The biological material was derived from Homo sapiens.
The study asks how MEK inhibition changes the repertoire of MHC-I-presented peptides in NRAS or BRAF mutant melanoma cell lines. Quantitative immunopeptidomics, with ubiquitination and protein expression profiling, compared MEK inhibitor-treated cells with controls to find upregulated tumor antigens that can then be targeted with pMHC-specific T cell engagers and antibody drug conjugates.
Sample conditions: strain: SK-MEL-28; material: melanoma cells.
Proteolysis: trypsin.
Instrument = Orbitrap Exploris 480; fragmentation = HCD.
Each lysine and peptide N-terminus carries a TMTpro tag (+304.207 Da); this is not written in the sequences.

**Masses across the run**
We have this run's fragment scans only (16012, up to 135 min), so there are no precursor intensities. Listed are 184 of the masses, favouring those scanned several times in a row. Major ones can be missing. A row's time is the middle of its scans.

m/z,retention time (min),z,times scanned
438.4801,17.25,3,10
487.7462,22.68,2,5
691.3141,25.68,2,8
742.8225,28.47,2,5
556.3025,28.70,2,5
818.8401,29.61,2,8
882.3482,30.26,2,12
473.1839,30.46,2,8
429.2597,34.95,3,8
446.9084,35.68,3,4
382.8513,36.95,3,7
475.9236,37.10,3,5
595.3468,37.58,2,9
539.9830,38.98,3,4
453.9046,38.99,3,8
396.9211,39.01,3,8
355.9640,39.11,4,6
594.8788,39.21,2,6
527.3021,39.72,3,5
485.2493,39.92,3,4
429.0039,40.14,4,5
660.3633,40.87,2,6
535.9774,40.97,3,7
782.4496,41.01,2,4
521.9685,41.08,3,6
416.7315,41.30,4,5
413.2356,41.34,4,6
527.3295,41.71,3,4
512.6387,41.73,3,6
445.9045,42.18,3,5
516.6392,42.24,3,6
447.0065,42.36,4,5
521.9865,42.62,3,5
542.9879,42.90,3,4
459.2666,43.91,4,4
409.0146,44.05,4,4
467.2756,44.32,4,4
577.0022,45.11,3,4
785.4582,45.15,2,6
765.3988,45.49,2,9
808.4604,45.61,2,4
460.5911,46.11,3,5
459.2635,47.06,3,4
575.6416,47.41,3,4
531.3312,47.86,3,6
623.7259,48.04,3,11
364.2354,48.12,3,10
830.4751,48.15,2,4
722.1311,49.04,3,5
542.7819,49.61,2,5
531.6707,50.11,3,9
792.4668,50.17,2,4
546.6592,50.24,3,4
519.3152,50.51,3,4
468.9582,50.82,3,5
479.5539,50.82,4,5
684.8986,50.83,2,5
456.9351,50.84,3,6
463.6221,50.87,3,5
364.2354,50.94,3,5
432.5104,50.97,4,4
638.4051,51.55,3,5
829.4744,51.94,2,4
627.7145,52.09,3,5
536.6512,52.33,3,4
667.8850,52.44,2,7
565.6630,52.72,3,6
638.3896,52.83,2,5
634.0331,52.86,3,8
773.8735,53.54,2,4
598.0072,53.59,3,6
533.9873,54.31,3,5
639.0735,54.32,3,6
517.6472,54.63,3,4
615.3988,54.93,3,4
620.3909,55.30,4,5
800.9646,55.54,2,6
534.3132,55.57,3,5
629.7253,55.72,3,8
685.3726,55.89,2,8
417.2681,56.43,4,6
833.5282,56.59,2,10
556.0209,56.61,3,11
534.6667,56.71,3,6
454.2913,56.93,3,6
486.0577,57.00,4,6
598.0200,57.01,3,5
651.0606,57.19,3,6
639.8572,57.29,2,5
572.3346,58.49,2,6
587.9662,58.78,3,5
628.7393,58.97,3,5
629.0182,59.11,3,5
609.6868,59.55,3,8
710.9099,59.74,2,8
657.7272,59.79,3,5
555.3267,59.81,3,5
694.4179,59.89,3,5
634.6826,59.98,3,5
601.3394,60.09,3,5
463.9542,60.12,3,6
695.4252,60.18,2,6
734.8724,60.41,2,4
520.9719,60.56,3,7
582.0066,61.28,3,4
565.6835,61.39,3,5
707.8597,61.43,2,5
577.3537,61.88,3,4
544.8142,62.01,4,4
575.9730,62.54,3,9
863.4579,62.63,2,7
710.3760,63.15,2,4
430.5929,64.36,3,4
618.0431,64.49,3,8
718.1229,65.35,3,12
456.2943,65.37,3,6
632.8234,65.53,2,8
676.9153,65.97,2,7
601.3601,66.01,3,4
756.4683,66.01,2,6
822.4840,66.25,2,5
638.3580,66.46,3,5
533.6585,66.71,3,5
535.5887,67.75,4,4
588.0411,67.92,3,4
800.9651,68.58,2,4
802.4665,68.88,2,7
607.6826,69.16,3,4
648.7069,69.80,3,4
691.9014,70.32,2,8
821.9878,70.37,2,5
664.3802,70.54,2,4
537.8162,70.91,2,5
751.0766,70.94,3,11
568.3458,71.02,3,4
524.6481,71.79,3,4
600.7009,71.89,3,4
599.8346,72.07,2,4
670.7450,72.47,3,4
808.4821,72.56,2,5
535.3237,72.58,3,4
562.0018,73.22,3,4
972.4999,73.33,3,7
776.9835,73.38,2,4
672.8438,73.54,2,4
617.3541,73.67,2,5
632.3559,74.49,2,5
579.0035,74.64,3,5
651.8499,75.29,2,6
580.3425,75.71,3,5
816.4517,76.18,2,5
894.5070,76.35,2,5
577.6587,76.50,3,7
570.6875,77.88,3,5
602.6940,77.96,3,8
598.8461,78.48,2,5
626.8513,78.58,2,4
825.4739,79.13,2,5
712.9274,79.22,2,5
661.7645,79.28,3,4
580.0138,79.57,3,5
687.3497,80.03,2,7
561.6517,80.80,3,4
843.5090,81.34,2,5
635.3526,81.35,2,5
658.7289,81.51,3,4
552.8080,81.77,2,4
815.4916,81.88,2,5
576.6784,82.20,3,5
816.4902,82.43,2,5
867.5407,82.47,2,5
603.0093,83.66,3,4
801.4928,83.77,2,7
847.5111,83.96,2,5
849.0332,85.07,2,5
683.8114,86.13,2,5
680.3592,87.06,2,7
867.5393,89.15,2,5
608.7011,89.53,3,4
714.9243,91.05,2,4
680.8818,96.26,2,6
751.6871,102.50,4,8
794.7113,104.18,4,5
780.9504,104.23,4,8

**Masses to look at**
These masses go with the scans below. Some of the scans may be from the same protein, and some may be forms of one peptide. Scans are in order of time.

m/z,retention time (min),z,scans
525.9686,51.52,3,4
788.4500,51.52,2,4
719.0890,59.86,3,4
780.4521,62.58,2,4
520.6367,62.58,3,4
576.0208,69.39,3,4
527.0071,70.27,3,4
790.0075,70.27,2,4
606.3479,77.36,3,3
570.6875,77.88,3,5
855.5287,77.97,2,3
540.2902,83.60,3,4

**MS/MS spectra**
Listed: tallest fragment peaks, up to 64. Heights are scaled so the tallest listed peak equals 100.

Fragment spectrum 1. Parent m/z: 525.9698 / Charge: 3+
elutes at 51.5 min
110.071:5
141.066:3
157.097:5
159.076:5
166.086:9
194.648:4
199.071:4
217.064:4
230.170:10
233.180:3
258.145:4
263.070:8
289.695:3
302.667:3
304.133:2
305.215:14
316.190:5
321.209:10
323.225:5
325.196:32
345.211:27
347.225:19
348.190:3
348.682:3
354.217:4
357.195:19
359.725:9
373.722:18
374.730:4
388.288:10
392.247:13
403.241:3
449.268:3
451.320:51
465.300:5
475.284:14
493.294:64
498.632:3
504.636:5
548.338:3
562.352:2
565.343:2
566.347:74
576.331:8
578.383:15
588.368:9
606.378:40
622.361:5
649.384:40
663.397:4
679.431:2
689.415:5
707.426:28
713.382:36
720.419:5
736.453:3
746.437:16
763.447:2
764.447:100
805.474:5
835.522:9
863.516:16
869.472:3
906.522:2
What it could be: {"STITGVM(ox)DK": 0.99}
Fragment annotation: 764.447 -> b5, 566.347 -> y2, 493.294 -> b2, 451.320 -> y1, 649.384 -> y3-CH4SO, 606.378 -> b3, 713.382 -> y3, 325.196 -> y3-CH4SO++, 707.426 -> b4, 357.195 -> y3++, 746.437 -> b5-H2O, 863.516 -> b6, 578.383 -> a3, 305.215 -> cleaved tag, 475.284 -> b2-H2O, 392.247 -> b1, 588.368 -> b3-H2O, 835.522 -> a6, 263.070 -> M(ox)D internal, 805.474 -> y5-CH4SO, 157.097 -> GV internal, 504.636 -> precursor-CH4SO+++, 465.300 -> a2, 159.076 -> TG internal, 689.415 -> b4-H2O, 258.145 -> TGV internal, 736.453 -> a5, 548.338 -> y2-H2O, 348.190 -> y3-H2O++, 348.682 -> y3-NH3++, 141.066 -> TG-H2O internal, 869.472 -> y5, 906.522 -> y6-CH4SO, 304.133 -> GVM(ox) internal, 679.431 -> a4

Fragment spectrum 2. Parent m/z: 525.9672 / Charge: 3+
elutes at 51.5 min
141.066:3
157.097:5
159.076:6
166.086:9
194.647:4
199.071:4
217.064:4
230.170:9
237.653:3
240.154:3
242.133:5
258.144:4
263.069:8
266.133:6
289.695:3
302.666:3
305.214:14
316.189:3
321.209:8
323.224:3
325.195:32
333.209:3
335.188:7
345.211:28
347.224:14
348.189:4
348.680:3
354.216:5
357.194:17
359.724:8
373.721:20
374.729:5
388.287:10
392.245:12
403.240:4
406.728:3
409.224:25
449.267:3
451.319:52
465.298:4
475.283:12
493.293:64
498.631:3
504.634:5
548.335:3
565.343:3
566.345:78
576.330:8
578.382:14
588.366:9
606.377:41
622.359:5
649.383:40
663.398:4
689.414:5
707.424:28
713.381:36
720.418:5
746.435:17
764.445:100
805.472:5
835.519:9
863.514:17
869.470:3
Same precursor as scan 1 and at about the same time. Recurring here: scan 1's b4, b5, b6, y1, y2, y3, y3++ and y5.
What it could be: {"STITGVM(ox)DK": 0.99}
Fragment annotation: 764.445 -> b5, 566.345 -> y2, 493.293 -> b2, 451.319 -> y1, 606.377 -> b3, 649.383 -> y3-CH4SO, 713.381 -> y3, 325.195 -> y3-CH4SO++, 707.424 -> b4, 357.194 -> y3++, 863.514 -> b6, 746.435 -> b5-H2O, 578.382 -> a3, 305.214 -> cleaved tag, 475.283 -> b2-H2O, 392.245 -> b1, 588.366 -> b3-H2O, 835.519 -> a6, 263.069 -> M(ox)D internal, 159.076 -> TG internal, 374.729 -> y4-CH4SO++, 689.414 -> b4-H2O, 805.472 -> y5-CH4SO, 157.097 -> GV internal, 504.634 -> precursor-CH4SO+++, 465.298 -> a2, 258.144 -> TGV internal, 348.189 -> y3-H2O++, 869.470 -> y5, 548.335 -> y2-H2O, 348.680 -> y3-NH3++, 141.066 -> TG-H2O internal, 406.728 -> y4++

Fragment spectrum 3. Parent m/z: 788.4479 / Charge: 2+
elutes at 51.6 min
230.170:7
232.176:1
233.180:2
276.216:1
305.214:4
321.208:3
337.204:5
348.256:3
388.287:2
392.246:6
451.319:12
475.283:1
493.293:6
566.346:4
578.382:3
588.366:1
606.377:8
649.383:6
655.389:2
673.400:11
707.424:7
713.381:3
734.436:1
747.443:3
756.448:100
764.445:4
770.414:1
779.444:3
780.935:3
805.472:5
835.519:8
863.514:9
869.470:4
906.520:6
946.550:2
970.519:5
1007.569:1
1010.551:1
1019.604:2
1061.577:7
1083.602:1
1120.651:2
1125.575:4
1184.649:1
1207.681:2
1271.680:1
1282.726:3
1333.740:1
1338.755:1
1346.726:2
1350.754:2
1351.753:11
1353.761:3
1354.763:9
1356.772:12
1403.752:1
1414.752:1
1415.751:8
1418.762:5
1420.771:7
Same neutral mass as scan 2, in a different charge state and at about the same time. The peaks in common include that scan's b3, b4, b5, b6, y1, y2, y3 and y5.
What it could be: {"STITGVM(ox)DK": 0.99}
Fragment annotation: 756.448 -> precursor-CH4SO++, 451.319 -> y1, 863.514 -> b6, 835.519 -> a6, 606.377 -> b3, 1061.577 -> b8-CH4SO, 707.424 -> b4, 392.246 -> b1, 493.293 -> b2, 906.520 -> y6-CH4SO, 649.383 -> y3-CH4SO, 805.472 -> y5-CH4SO, 970.519 -> y6, 305.214 -> cleaved tag, 1125.575 -> b8, 764.445 -> b5, 566.346 -> y2, 869.470 -> y5, 713.381 -> y3, 779.444 -> precursor-H2O++, 578.382 -> a3, 1120.651 -> y8-CH4SO, 946.550 -> b7-CH4SO, 1019.604 -> y7-CH4SO, 1184.649 -> y8, 588.366 -> b3-H2O, 1083.602 -> y7, 475.283 -> b2-H2O, 1010.551 -> b7

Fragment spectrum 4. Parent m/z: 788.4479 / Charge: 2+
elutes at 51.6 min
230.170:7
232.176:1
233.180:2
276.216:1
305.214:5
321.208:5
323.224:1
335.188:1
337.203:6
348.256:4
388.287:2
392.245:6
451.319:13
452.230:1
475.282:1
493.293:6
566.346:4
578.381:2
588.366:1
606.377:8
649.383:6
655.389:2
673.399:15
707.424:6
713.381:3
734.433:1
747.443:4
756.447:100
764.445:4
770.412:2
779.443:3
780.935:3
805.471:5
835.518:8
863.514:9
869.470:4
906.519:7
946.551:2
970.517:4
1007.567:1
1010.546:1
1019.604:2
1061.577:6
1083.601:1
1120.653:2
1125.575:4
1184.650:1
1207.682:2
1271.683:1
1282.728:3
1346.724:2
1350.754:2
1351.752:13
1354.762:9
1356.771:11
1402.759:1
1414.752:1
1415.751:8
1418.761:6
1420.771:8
The same precursor as scan 3 and at about the same time. The peaks in common include scan 3's b8, y1, y2, y3, y5, y6, y7 and y8.
What it could be: {"STITGVM(ox)DK": 0.99}
Fragment annotation: 756.447 -> precursor-CH4SO++, 451.319 -> y1, 863.514 -> b6, 606.377 -> b3, 835.518 -> a6, 906.519 -> y6-CH4SO, 707.424 -> b4, 649.383 -> y3-CH4SO, 1061.577 -> b8-CH4SO, 392.245 -> b1, 493.293 -> b2, 305.214 -> cleaved tag, 805.471 -> y5-CH4SO, 764.445 -> b5, 1125.575 -> b8, 970.517 -> y6, 869.470 -> y5, 566.346 -> y2, 713.381 -> y3, 779.443 -> precursor-H2O++, 1120.653 -> y8-CH4SO, 578.381 -> a3, 946.551 -> b7-CH4SO, 1019.604 -> y7-CH4SO, 1184.650 -> y8, 588.366 -> b3-H2O, 1010.546 -> b7, 475.282 -> b2-H2O, 1083.601 -> y7

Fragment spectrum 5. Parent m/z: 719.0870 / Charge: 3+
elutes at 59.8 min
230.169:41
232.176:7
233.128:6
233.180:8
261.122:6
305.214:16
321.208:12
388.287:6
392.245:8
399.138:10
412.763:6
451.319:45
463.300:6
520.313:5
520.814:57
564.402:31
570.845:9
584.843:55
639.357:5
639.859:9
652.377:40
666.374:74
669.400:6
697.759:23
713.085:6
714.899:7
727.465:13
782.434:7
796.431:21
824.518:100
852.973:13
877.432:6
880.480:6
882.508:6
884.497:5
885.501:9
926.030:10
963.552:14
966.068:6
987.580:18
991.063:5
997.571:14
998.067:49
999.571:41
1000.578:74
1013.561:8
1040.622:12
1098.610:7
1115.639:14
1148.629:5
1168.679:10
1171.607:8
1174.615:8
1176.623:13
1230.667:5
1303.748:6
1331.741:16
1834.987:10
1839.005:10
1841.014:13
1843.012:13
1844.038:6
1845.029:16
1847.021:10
What it could be: {"STKDQYPYLK": 0.99}
Fragment annotation: 824.518 -> y4, 666.374 -> b6++, 520.814 -> b4++, 584.843 -> b5++, 451.319 -> y1, 564.402 -> y2, 796.431 -> b8++, 987.580 -> y5, 305.214 -> cleaved tag, 1331.741 -> b6, 1115.639 -> y6, 852.973 -> b9++, 727.465 -> y3, 1040.622 -> b4, 1168.679 -> b5, 392.245 -> b1, 1098.610 -> y6-NH3, 714.899 -> b7++, 713.085 -> precursor-H2O+++, 882.508 -> y9++, 463.300 -> b3++, 412.763 -> y4++, 261.122 -> YP internal, 1303.748 -> a6, 233.128 -> YP-CO internal, 1230.667 -> y7

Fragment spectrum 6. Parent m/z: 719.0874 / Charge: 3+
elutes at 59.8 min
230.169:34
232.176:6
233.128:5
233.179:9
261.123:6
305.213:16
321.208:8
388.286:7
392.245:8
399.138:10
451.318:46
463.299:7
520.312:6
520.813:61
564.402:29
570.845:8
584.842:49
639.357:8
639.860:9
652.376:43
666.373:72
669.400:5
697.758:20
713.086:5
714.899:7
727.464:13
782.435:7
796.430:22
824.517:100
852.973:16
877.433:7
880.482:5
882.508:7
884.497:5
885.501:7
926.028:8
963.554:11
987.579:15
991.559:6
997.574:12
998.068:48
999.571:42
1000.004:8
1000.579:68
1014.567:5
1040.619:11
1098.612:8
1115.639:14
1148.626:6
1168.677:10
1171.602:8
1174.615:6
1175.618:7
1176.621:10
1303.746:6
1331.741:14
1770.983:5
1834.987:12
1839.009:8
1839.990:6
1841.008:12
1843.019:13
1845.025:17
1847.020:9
The same precursor as scan 5 and at about the same time. Recurring here: that scan's b9++, y1, y2, y3, y4, y5, y6 and y9++.
What it could be: {"STKDQYPYLK": 0.99}
Fragment annotation: 824.517 -> y4, 666.373 -> b6++, 520.813 -> b4++, 584.842 -> b5++, 451.318 -> y1, 564.402 -> y2, 796.430 -> b8++, 305.213 -> cleaved tag, 852.973 -> b9++, 987.579 -> y5, 1115.639 -> y6, 1331.741 -> b6, 727.464 -> y3, 1040.619 -> b4, 1168.677 -> b5, 392.245 -> b1, 1098.612 -> y6-NH3, 882.508 -> y9++, 714.899 -> b7++, 463.299 -> b3++, 1303.746 -> a6, 261.123 -> YP internal, 713.086 -> precursor-H2O+++, 233.128 -> YP-CO internal

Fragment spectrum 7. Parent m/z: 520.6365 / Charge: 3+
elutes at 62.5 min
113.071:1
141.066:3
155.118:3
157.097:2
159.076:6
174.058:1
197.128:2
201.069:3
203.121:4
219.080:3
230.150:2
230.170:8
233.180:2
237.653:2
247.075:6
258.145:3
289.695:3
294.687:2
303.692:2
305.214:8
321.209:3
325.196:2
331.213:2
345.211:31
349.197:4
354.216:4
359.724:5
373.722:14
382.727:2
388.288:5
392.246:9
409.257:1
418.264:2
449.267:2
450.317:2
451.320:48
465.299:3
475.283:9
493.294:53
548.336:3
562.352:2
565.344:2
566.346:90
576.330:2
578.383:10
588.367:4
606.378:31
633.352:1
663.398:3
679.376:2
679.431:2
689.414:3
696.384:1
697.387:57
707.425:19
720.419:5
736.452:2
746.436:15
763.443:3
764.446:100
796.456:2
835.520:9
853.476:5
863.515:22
Compared with scan 2, the neutral mass is about 15.99 Da lighter. The peaks in common include that scan's b1, b2, b3, b4, b5, b6, y1 and y2. Shifted by that mass, divided by the ion's charge: scan 2's y3 to 697.387, y3++ to 349.197, y5 to 853.476.
What it could be: {"STITGVMDK": 0.99}
Fragment annotation: 764.446 -> b5, 566.346 -> y2, 697.387 -> y3, 493.294 -> b2, 451.320 -> y1, 606.378 -> b3, 863.515 -> b6, 707.425 -> b4, 746.436 -> b5-H2O, 578.383 -> a3, 475.283 -> b2-H2O, 835.520 -> a6, 392.246 -> b1, 305.214 -> cleaved tag, 159.076 -> TG internal, 247.075 -> MD internal, 853.476 -> y5, 588.367 -> b3-H2O, 349.197 -> y3++, 219.080 -> MD-CO internal, 689.414 -> b4-H2O, 548.336 -> y2-H2O, 141.066 -> TG-H2O internal, 465.299 -> a2, 258.145 -> TGV internal, 736.452 -> a5, 679.376 -> y3-H2O, 157.097 -> GV internal, 796.456 -> y4, 679.431 -> a4

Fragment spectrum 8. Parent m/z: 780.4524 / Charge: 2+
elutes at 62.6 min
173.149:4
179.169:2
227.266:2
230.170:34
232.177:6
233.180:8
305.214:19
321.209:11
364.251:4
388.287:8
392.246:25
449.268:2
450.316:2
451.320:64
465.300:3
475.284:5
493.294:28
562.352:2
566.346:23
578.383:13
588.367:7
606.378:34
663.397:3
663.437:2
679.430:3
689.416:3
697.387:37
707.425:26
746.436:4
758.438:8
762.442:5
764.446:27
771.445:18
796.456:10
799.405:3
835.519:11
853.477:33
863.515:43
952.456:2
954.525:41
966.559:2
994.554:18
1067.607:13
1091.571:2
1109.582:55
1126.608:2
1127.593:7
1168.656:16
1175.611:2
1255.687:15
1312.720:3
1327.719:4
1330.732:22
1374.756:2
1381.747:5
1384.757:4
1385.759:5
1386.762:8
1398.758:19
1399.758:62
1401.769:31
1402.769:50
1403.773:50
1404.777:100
Same neutral mass as scan 7, at another charge and at about the same time. Shared peaks include scan 7's b4, b5, b6, y1, y2, y3, y4 and y5.
What it could be: {"STITGVMDK": 0.99}
Fragment annotation: 451.320 -> y1, 1109.582 -> b8, 863.515 -> b6, 954.525 -> y6, 697.387 -> y3, 606.378 -> b3, 853.477 -> y5, 493.294 -> b2, 764.446 -> b5, 707.425 -> b4, 392.246 -> b1, 566.346 -> y2, 305.214 -> cleaved tag, 771.445 -> precursor-H2O++, 994.554 -> b7, 1168.656 -> y8, 1067.607 -> y7, 578.383 -> a3, 835.519 -> a6, 796.456 -> y4, 588.367 -> b3-H2O, 475.284 -> b2-H2O, 746.436 -> b5-H2O, 364.251 -> a1, 679.430 -> a4, 465.300 -> a2, 689.416 -> b4-H2O, 1091.571 -> b8-H2O, 966.559 -> a7

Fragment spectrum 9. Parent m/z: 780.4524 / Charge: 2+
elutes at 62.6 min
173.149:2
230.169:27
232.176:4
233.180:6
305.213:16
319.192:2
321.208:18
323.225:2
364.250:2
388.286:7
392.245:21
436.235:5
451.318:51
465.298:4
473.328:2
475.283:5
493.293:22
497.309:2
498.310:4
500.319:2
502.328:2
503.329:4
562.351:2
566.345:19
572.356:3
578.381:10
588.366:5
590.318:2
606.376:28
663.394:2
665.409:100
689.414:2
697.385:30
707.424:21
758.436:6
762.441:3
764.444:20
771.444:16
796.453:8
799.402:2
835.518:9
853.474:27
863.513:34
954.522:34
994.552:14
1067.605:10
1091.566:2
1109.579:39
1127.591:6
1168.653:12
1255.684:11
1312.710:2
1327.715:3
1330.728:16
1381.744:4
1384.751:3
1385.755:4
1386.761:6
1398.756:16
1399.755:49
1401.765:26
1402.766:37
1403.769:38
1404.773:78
Same precursor as scan 8 and at about the same time. The peaks in common include that scan's y1, y2, y3, y4, y5, y6, y7 and y8.
What it could be: {"STITGVMDK": 0.99}
Fragment annotation: 451.318 -> y1, 1109.579 -> b8, 863.513 -> b6, 954.522 -> y6, 697.385 -> y3, 606.376 -> b3, 853.474 -> y5, 493.293 -> b2, 392.245 -> b1, 707.424 -> b4, 764.444 -> b5, 566.345 -> y2, 305.213 -> cleaved tag, 771.444 -> precursor-H2O++, 994.552 -> b7, 1168.653 -> y8, 1067.605 -> y7, 578.381 -> a3, 835.518 -> a6, 796.453 -> y4, 588.366 -> b3-H2O, 475.283 -> b2-H2O, 465.298 -> a2, 364.250 -> a1, 689.414 -> b4-H2O, 1091.566 -> b8-H2O

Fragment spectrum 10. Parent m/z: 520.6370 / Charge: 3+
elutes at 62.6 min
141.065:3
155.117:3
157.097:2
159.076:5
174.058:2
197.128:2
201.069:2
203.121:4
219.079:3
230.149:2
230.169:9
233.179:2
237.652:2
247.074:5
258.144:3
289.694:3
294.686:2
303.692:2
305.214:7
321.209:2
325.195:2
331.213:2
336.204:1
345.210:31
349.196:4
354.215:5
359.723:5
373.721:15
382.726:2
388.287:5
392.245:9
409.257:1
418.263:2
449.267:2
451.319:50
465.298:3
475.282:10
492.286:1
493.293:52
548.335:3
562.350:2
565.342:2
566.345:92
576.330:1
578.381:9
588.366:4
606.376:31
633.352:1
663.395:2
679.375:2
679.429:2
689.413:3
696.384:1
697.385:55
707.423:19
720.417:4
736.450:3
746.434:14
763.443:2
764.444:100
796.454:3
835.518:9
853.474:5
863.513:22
The same neutral mass as scan 8, in a different charge state and at about the same time. Recurring here: that scan's b4, b5, b6, y1, y2, y3, y4 and y5.
What it could be: {"STITGVMDK": 0.99}
Fragment annotation: 764.444 -> b5, 566.345 -> y2, 697.385 -> y3, 493.293 -> b2, 451.319 -> y1, 606.376 -> b3, 863.513 -> b6, 707.423 -> b4, 746.434 -> b5-H2O, 475.282 -> b2-H2O, 392.245 -> b1, 578.381 -> a3, 835.518 -> a6, 305.214 -> cleaved tag, 159.076 -> TG internal, 853.474 -> y5, 247.074 -> MD internal, 588.366 -> b3-H2O, 349.196 -> y3++, 219.079 -> MD-CO internal, 258.144 -> TGV internal, 548.335 -> y2-H2O, 689.413 -> b4-H2O, 465.298 -> a2, 736.450 -> a5, 141.065 -> TG-H2O internal, 796.454 -> y4, 157.097 -> GV internal, 679.375 -> y3-H2O, 679.429 -> a4

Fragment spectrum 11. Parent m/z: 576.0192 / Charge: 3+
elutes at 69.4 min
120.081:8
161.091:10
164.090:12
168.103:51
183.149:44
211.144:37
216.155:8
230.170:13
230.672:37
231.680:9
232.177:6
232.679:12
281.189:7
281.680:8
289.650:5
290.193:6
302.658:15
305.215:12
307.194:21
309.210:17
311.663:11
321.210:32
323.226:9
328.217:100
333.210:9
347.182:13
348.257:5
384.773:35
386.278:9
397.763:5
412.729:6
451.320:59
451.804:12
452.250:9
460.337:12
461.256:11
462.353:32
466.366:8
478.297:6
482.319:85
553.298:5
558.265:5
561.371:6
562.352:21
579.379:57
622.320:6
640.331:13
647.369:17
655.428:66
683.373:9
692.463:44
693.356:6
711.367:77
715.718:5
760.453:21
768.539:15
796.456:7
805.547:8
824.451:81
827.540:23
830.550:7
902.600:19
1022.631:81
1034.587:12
What it could be: {"M(ox)TSALPIIQK": 0.99}
Fragment annotation: 824.451 -> b5, 711.367 -> b4, 451.320 -> y1, 579.379 -> y2, 692.463 -> y3, 562.352 -> y2-NH3, 760.453 -> b5-CH4SO, 902.600 -> y5, 647.369 -> b4-CH4SO, 640.331 -> b3, 1034.587 -> b7, 451.804 -> y5++, 305.215 -> cleaved tag, 683.373 -> a4, 452.250 -> b1, 805.547 -> y4, 281.680 -> y2-NH3++, 796.456 -> a5, 622.320 -> b3-H2O, 561.371 -> y2-H2O, 290.193 -> y2++, 693.356 -> b4-H2O, 553.298 -> b2

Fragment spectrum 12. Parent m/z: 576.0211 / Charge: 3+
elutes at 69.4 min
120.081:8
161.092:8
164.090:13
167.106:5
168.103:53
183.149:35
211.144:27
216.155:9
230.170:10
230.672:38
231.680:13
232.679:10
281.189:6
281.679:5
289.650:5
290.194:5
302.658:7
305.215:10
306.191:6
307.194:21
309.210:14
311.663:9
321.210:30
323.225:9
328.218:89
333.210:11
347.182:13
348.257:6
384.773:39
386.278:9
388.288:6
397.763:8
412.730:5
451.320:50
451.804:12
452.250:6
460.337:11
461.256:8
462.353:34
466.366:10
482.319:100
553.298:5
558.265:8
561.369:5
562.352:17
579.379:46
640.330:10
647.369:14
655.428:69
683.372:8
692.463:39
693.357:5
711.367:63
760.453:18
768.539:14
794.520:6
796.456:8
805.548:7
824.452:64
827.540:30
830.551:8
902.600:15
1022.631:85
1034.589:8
Same precursor as scan 11 and at about the same time. Recurring here: scan 11's b7, y1, y2, y2++, y3, y4, y5 and y5++.
What it could be: {"M(ox)TSALPIIQK": 0.99}
Fragment annotation: 824.452 -> b5, 711.367 -> b4, 451.320 -> y1, 579.379 -> y2, 692.463 -> y3, 760.453 -> b5-CH4SO, 562.352 -> y2-NH3, 902.600 -> y5, 647.369 -> b4-CH4SO, 451.804 -> y5++, 640.330 -> b3, 305.215 -> cleaved tag, 1034.589 -> b7, 796.456 -> a5, 683.372 -> a4, 805.548 -> y4, 452.250 -> b1, 281.679 -> y2-NH3++, 561.369 -> y2-H2O, 290.194 -> y2++, 553.298 -> b2, 693.357 -> b4-H2O

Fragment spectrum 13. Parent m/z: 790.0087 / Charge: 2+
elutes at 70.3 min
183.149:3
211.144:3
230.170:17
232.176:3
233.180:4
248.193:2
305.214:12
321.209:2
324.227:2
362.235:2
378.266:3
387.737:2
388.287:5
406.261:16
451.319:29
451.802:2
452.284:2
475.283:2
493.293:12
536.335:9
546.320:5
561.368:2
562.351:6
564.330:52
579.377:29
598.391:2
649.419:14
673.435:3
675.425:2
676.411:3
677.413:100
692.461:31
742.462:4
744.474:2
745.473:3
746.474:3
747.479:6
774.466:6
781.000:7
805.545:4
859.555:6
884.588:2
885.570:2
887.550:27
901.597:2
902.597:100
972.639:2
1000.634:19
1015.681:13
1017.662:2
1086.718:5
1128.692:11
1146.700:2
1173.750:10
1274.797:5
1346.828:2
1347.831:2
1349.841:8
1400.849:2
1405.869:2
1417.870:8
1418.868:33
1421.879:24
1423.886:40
Relative to scan 11, the neutral mass is about 147.03 Da lighter. Shared peaks include scan 11's y1, y2, y3, y4, y5 and y5++. Moved by the same mass: that scan's b2 to 406.261 (b1 here), b3 to 493.293 (b2 here), b4 to 564.330 (b3 here), b5 to 677.413 (b4 here), b7 to 887.550 (b6 here).
What it could be: {"TSALPIIQK": 0.99}
Fragment annotation: 677.413 -> b4, 902.597 -> y5, 564.330 -> b3, 692.461 -> y3, 451.319 -> y1, 579.377 -> y2, 887.550 -> b6, 1000.634 -> b7, 406.261 -> b1, 649.419 -> a4, 1015.681 -> y6, 305.214 -> cleaved tag, 493.293 -> b2, 1128.692 -> b8, 1173.750 -> y8, 536.335 -> a3, 781.000 -> precursor-H2O++, 774.466 -> b5, 562.351 -> y2-NH3, 859.555 -> a6, 546.320 -> b3-H2O, 1086.718 -> y7, 805.545 -> y4, 211.144 -> LP internal, 746.474 -> a5, 183.149 -> LP-CO internal, 378.266 -> a1, 885.570 -> y5-NH3, 324.227 -> LPI internal, 561.368 -> y2-H2O, 451.802 -> y5++, 972.639 -> a7, 475.283 -> b2-H2O, 452.284 -> PIIQ internal

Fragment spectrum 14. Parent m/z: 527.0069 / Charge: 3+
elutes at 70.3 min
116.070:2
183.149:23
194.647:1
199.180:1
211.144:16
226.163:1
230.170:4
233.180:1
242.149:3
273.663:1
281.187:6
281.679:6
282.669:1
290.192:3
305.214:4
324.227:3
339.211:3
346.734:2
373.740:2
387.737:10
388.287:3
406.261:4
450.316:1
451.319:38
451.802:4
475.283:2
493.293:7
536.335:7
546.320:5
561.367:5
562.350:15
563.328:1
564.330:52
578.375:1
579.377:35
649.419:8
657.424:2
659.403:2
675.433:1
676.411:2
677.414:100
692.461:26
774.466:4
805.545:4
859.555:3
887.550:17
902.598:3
Same neutral mass as scan 13, at another charge and at about the same time. Shared peaks include that scan's b5, b6, y1, y2, y3, y4, y5 and y5++.
What it could be: {"TSALPIIQK": 0.99}
Fragment annotation: 677.414 -> b4, 564.330 -> b3, 451.319 -> y1, 579.377 -> y2, 692.461 -> y3, 183.149 -> LP-CO internal, 887.550 -> b6, 211.144 -> LP internal, 562.350 -> y2-NH3, 649.419 -> a4, 493.293 -> b2, 536.335 -> a3, 281.679 -> y2-NH3++, 546.320 -> b3-H2O, 561.367 -> y2-H2O, 305.214 -> cleaved tag, 805.545 -> y4, 774.466 -> b5, 406.261 -> b1, 451.802 -> y5++, 859.555 -> a6, 902.598 -> y5, 242.149 -> IQ internal, 290.192 -> y2++, 324.227 -> LPI internal, 475.283 -> b2-H2O, 659.403 -> b4-H2O, 346.734 -> y3++, 226.163 -> y1++, 578.375 -> y8-H2O++, 675.433 -> y3-NH3

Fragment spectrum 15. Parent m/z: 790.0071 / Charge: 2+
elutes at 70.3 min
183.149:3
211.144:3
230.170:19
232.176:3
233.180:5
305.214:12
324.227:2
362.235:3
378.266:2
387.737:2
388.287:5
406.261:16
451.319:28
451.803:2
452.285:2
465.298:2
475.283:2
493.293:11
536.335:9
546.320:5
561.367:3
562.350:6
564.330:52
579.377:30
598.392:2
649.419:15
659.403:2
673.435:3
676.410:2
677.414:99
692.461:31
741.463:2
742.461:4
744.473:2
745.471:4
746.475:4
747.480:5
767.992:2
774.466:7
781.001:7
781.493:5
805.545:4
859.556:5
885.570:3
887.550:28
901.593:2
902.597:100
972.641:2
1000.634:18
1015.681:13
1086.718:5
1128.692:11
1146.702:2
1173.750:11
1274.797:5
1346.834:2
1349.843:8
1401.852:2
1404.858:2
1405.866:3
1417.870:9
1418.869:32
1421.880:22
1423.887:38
Same neutral mass as scan 14, at another charge and at about the same time. Recurring here: that scan's b5, b6, y1, y2, y3, y4, y5 and y5++.
What it could be: {"TSALPIIQK": 0.99}
Fragment annotation: 902.597 -> y5, 677.414 -> b4, 564.330 -> b3, 692.461 -> y3, 579.377 -> y2, 451.319 -> y1, 887.550 -> b6, 1000.634 -> b7, 406.261 -> b1, 649.419 -> a4, 1015.681 -> y6, 305.214 -> cleaved tag, 1128.692 -> b8, 493.293 -> b2, 1173.750 -> y8, 536.335 -> a3, 774.466 -> b5, 781.001 -> precursor-H2O++, 562.350 -> y2-NH3, 546.320 -> b3-H2O, 1086.718 -> y7, 859.556 -> a6, 781.493 -> precursor-NH3++, 746.475 -> a5, 805.545 -> y4, 211.144 -> LP internal, 183.149 -> LP-CO internal, 885.570 -> y5-NH3, 561.367 -> y2-H2O, 452.285 -> PIIQ internal, 324.227 -> LPI internal, 378.266 -> a1, 659.403 -> b4-H2O, 451.803 -> y5++, 475.283 -> b2-H2O, 972.641 -> a7, 465.298 -> a2

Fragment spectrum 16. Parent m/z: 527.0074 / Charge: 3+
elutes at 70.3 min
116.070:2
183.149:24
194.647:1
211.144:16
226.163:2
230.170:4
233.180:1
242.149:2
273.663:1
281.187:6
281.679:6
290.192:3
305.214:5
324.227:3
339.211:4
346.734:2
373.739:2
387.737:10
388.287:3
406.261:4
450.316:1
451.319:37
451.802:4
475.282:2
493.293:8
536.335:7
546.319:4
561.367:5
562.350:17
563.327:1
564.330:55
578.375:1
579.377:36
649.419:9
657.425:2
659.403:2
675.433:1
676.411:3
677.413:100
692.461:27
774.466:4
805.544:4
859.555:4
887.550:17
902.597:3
The same neutral mass as scan 15, at another charge and at about the same time. Shared peaks include scan 15's b5, b6, y1, y2, y3, y4, y5 and y5++.
What it could be: {"TSALPIIQK": 0.99}
Fragment annotation: 677.413 -> b4, 564.330 -> b3, 451.319 -> y1, 579.377 -> y2, 692.461 -> y3, 183.149 -> LP-CO internal, 887.550 -> b6, 562.350 -> y2-NH3, 211.144 -> LP internal, 649.419 -> a4, 493.293 -> b2, 536.335 -> a3, 281.679 -> y2-NH3++, 305.214 -> cleaved tag, 561.367 -> y2-H2O, 546.319 -> b3-H2O, 805.544 -> y4, 406.261 -> b1, 774.466 -> b5, 451.802 -> y5++, 859.555 -> a6, 290.192 -> y2++, 902.597 -> y5, 324.227 -> LPI internal, 242.149 -> IQ internal, 346.734 -> y3++, 475.282 -> b2-H2O, 659.403 -> b4-H2O, 226.163 -> y1++, 675.433 -> y3-NH3, 578.375 -> y8-H2O++

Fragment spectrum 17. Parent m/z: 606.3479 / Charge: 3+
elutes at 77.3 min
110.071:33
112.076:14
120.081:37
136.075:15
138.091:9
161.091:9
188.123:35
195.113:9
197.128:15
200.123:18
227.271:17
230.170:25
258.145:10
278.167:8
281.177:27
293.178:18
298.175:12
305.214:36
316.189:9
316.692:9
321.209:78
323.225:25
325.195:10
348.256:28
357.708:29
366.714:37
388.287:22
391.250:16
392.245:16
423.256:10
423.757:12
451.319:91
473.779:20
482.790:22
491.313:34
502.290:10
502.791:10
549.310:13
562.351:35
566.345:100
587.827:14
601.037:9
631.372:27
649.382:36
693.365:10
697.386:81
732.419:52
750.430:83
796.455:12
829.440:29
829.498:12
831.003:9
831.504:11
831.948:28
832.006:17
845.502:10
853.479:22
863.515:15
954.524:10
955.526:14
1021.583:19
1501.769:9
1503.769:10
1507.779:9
Compared with scan 8, this peptide measures about 257.13 Da heavier. The peaks in common include scan 8's b1, y1, y2, y3, y4, y5 and y6. Shifted by that mass: that scan's b2 to 750.430 (b5 here), b3 to 863.515 (b6 here), b5 to 1021.583 (b8 here).
What it could be: {"SVASTITGVMDK": 0.99}
Fragment annotation: 566.345 -> y2, 451.319 -> y1, 750.430 -> b5, 697.386 -> y3, 732.419 -> b5-H2O, 305.214 -> cleaved tag, 649.382 -> b4, 562.351 -> b3, 491.313 -> b2, 631.372 -> b4-H2O, 853.479 -> y5, 1021.583 -> b8, 392.245 -> b1, 863.515 -> b6, 298.175 -> TIT-H2O internal, 796.455 -> y4, 258.145 -> VAS internal, 954.524 -> y6, 845.502 -> b6-H2O, 316.189 -> TIT internal

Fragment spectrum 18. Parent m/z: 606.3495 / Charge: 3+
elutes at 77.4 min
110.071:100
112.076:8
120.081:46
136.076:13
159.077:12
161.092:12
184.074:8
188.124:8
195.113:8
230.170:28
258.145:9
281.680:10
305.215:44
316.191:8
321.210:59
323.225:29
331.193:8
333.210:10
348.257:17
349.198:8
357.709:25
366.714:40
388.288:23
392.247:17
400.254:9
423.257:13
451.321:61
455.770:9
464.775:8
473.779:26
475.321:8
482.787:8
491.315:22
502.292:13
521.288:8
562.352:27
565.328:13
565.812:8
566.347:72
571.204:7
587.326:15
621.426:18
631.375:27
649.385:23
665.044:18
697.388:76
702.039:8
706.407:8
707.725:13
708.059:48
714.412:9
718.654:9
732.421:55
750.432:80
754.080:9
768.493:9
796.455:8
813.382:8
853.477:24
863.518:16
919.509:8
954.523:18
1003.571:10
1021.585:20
The same precursor as scan 17 and at about the same time. The peaks in common include that scan's b6, b8, y1, y2, y3, y4, y5 and y6.
What it could be: {"SVASTITGVMDK": 0.99}
Fragment annotation: 750.432 -> b5, 697.388 -> y3, 566.347 -> y2, 451.321 -> y1, 732.421 -> b5-H2O, 305.215 -> cleaved tag, 562.352 -> b3, 631.375 -> b4-H2O, 853.477 -> y5, 649.385 -> b4, 491.315 -> b2, 1021.585 -> b8, 954.523 -> y6, 392.247 -> b1, 863.518 -> b6, 159.077 -> AS internal, 1003.571 -> b8-H2O, 258.145 -> VAS internal, 349.198 -> y3++, 796.455 -> y4

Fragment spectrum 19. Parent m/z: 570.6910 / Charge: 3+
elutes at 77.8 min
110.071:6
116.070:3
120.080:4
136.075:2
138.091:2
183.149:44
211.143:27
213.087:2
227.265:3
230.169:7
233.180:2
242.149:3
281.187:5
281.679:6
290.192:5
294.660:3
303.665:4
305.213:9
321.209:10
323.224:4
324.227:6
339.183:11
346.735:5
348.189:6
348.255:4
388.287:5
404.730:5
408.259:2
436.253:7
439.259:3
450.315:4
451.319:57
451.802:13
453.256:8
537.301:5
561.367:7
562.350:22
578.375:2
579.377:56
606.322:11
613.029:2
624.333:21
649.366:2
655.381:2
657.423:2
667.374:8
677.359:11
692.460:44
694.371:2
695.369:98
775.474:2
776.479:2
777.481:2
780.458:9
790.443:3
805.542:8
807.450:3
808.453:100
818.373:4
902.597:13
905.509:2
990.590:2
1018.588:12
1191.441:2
Relative to scan 11, the neutral mass is about 15.98 Da lighter. The peaks in common include that scan's y1, y2, y2++, y3, y4, y5 and y5++. Moved by the same mass: scan 11's b2 to 537.301, b3 to 624.333, b4 to 695.369, b5 to 808.453, b7 to 1018.588.
What it could be: {"MTSALPIIQK": 0.90}
Fragment annotation: 808.453 -> b5, 695.369 -> b4, 451.319 -> y1, 579.377 -> y2, 183.149 -> LP-CO internal, 692.460 -> y3, 211.143 -> LP internal, 562.350 -> y2-NH3, 624.333 -> b3, 451.802 -> y5++, 902.597 -> y5, 1018.588 -> b7, 606.322 -> b3-H2O, 677.359 -> b4-H2O, 305.213 -> cleaved tag, 780.458 -> a5, 667.374 -> a4, 805.542 -> y4, 436.253 -> b1, 561.367 -> y2-H2O, 281.679 -> y2-NH3++, 324.227 -> LPI internal, 537.301 -> b2, 290.192 -> y2++, 346.735 -> y3++, 790.443 -> b5-H2O, 242.149 -> IQ internal, 905.509 -> b6, 990.590 -> a7, 578.375 -> y8-H2O++, 408.259 -> a1

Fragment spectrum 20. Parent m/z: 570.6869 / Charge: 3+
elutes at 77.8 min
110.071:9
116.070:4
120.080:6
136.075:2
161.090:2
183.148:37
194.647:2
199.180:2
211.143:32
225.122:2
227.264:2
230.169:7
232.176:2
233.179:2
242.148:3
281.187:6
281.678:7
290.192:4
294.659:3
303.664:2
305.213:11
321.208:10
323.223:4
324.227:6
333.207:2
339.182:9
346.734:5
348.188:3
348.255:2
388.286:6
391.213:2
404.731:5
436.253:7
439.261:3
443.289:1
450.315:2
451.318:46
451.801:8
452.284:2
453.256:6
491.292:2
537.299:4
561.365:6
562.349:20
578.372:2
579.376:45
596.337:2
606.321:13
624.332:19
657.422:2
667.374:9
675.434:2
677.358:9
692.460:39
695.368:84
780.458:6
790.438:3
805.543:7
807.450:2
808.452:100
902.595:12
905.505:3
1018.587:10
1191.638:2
Same precursor as scan 19 and at about the same time. Recurring here: scan 19's y1, y2, y2++, y3, y3++, y4, y5 and y5++.
What it could be: {"MTSALPIIQK": 0.99}
Fragment annotation: 808.452 -> b5, 695.368 -> b4, 451.318 -> y1, 579.376 -> y2, 692.460 -> y3, 183.148 -> LP-CO internal, 211.143 -> LP internal, 562.349 -> y2-NH3, 624.332 -> b3, 606.321 -> b3-H2O, 902.595 -> y5, 305.213 -> cleaved tag, 1018.587 -> b7, 667.374 -> a4, 677.358 -> b4-H2O, 451.801 -> y5++, 805.543 -> y4, 281.678 -> y2-NH3++, 436.253 -> b1, 780.458 -> a5, 324.227 -> LPI internal, 561.365 -> y2-H2O, 346.734 -> y3++, 537.299 -> b2, 290.192 -> y2++, 242.148 -> IQ internal, 790.438 -> b5-H2O, 905.505 -> b6, 578.372 -> y8-H2O++, 452.284 -> PIIQ internal, 596.337 -> a3, 675.434 -> y3-NH3, 443.289 -> y5-NH3++

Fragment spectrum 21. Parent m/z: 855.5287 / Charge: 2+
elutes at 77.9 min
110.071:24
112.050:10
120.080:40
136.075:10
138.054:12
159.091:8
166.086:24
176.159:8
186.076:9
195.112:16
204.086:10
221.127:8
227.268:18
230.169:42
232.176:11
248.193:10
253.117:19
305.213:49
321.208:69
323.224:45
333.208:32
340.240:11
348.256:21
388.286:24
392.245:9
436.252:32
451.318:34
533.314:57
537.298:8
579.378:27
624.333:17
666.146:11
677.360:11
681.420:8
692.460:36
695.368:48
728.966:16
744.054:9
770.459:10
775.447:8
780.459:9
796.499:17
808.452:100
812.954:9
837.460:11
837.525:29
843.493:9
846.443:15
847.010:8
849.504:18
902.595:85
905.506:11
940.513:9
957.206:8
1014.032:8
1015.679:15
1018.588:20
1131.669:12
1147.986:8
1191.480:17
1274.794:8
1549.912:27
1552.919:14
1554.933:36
Same neutral mass as scan 20, at another charge and at about the same time. Shared peaks include that scan's b4, b5, b6, b7, y1, y2, y3 and y5.
What it could be: {"MTSALPIIQK": 0.99}
Fragment annotation: 808.452 -> b5, 902.595 -> y5, 305.213 -> cleaved tag, 695.368 -> b4, 692.460 -> y3, 451.318 -> y1, 436.252 -> b1, 579.378 -> y2, 1018.588 -> b7, 624.333 -> b3, 1015.679 -> y6, 1131.669 -> b8, 905.506 -> b6, 677.360 -> b4-H2O, 780.459 -> a5, 847.010 -> precursor-NH3++, 537.298 -> b2, 1274.794 -> y9

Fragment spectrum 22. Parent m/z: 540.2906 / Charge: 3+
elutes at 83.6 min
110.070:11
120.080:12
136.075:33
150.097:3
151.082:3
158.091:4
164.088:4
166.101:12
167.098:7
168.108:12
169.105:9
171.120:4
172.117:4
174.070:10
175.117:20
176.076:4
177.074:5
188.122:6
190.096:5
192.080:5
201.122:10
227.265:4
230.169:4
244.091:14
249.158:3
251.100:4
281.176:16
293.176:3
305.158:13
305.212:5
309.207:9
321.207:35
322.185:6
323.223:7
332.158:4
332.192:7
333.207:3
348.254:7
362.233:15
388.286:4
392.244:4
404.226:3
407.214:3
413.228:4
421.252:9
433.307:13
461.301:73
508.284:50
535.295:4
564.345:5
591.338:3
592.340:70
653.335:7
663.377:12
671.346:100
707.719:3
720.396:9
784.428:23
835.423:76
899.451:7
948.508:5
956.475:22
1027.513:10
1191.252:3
What it could be: {"GVMAGDIYSVFR": 0.99}
Fragment annotation: 671.346 -> y5, 835.423 -> b6, 461.301 -> b2, 592.340 -> b3, 508.284 -> y4, 136.075 -> immonium Y, 784.428 -> y6, 956.475 -> y8, 175.117 -> y1, 362.233 -> b1, 244.091 -> AGD internal, 305.158 -> y2-NH3, 433.307 -> a2, 663.377 -> b4, 120.080 -> immonium F, 1027.513 -> y9, 421.252 -> y3, 720.396 -> b5, 899.451 -> y7, 653.335 -> y5-H2O, 322.185 -> y2, 564.345 -> a3, 948.508 -> b7, 305.212 -> cleaved tag, 158.091 -> y1-NH3, 251.100 -> YS internal, 404.226 -> y3-NH3

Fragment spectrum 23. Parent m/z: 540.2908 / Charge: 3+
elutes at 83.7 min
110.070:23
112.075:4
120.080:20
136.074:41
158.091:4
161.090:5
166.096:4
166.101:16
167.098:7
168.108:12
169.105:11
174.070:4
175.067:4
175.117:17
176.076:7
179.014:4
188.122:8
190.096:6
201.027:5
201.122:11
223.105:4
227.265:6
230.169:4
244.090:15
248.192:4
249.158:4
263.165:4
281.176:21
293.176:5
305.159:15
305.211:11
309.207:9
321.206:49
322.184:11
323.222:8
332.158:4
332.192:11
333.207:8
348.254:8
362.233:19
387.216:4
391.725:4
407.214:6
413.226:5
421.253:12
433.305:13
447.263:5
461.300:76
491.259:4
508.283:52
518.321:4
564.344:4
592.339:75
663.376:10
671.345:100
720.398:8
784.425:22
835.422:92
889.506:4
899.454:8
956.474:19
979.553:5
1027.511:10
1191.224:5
Same precursor as scan 22 and at about the same time. The peaks in common include that scan's y2, y3, y4, y5, y6, y7, y8 and y9.
What it could be: {"GVMAGDIYSVFR": 0.99}
Fragment annotation: 671.345 -> y5, 835.422 -> b6, 461.300 -> b2, 592.339 -> b3, 508.283 -> y4, 136.074 -> immonium Y, 784.425 -> y6, 120.080 -> immonium F, 956.474 -> y8, 362.233 -> b1, 175.117 -> y1, 305.159 -> y2-NH3, 244.090 -> AGD internal, 433.305 -> a2, 421.253 -> y3, 305.211 -> cleaved tag, 322.184 -> y2, 663.376 -> b4, 1027.511 -> y9, 720.398 -> b5, 899.454 -> y7, 564.344 -> a3, 158.091 -> y1-NH3, 491.259 -> y4-NH3

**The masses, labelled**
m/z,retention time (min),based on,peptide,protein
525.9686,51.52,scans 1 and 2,STITGVM(ox)DK,PLIN2
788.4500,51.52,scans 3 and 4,STITGVM(ox)DK,PLIN2
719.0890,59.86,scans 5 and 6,STKDQYPYLK,PLIN2
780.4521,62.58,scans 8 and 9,STITGVMDK,PLIN2
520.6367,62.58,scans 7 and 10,STITGVMDK,PLIN2
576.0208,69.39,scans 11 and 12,M(ox)TSALPIIQK,PLIN2
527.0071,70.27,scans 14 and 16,TSALPIIQK,PLIN2
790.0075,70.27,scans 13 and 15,TSALPIIQK,PLIN2
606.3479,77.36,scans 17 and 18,SVASTITGVMDK,PLIN2
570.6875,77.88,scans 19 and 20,MTSALPIIQK,PLIN2
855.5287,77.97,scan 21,MTSALPIIQK,PLIN2
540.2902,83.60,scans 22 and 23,GVMAGDIYSVFR,PLIN2

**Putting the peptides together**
- Scans 1, 2, 3, 4, 5, 6, 7, 8, 9, 10, 11, 12, 13, 14, 15, 16, 17, 18, 19, 20, 21, 22 and 23: 6 peptides of Perilipin-2 (PLIN2, Q99541). These scans cover residues 35-44, 62-71, 129-140 and 347-358 of its 437 residues.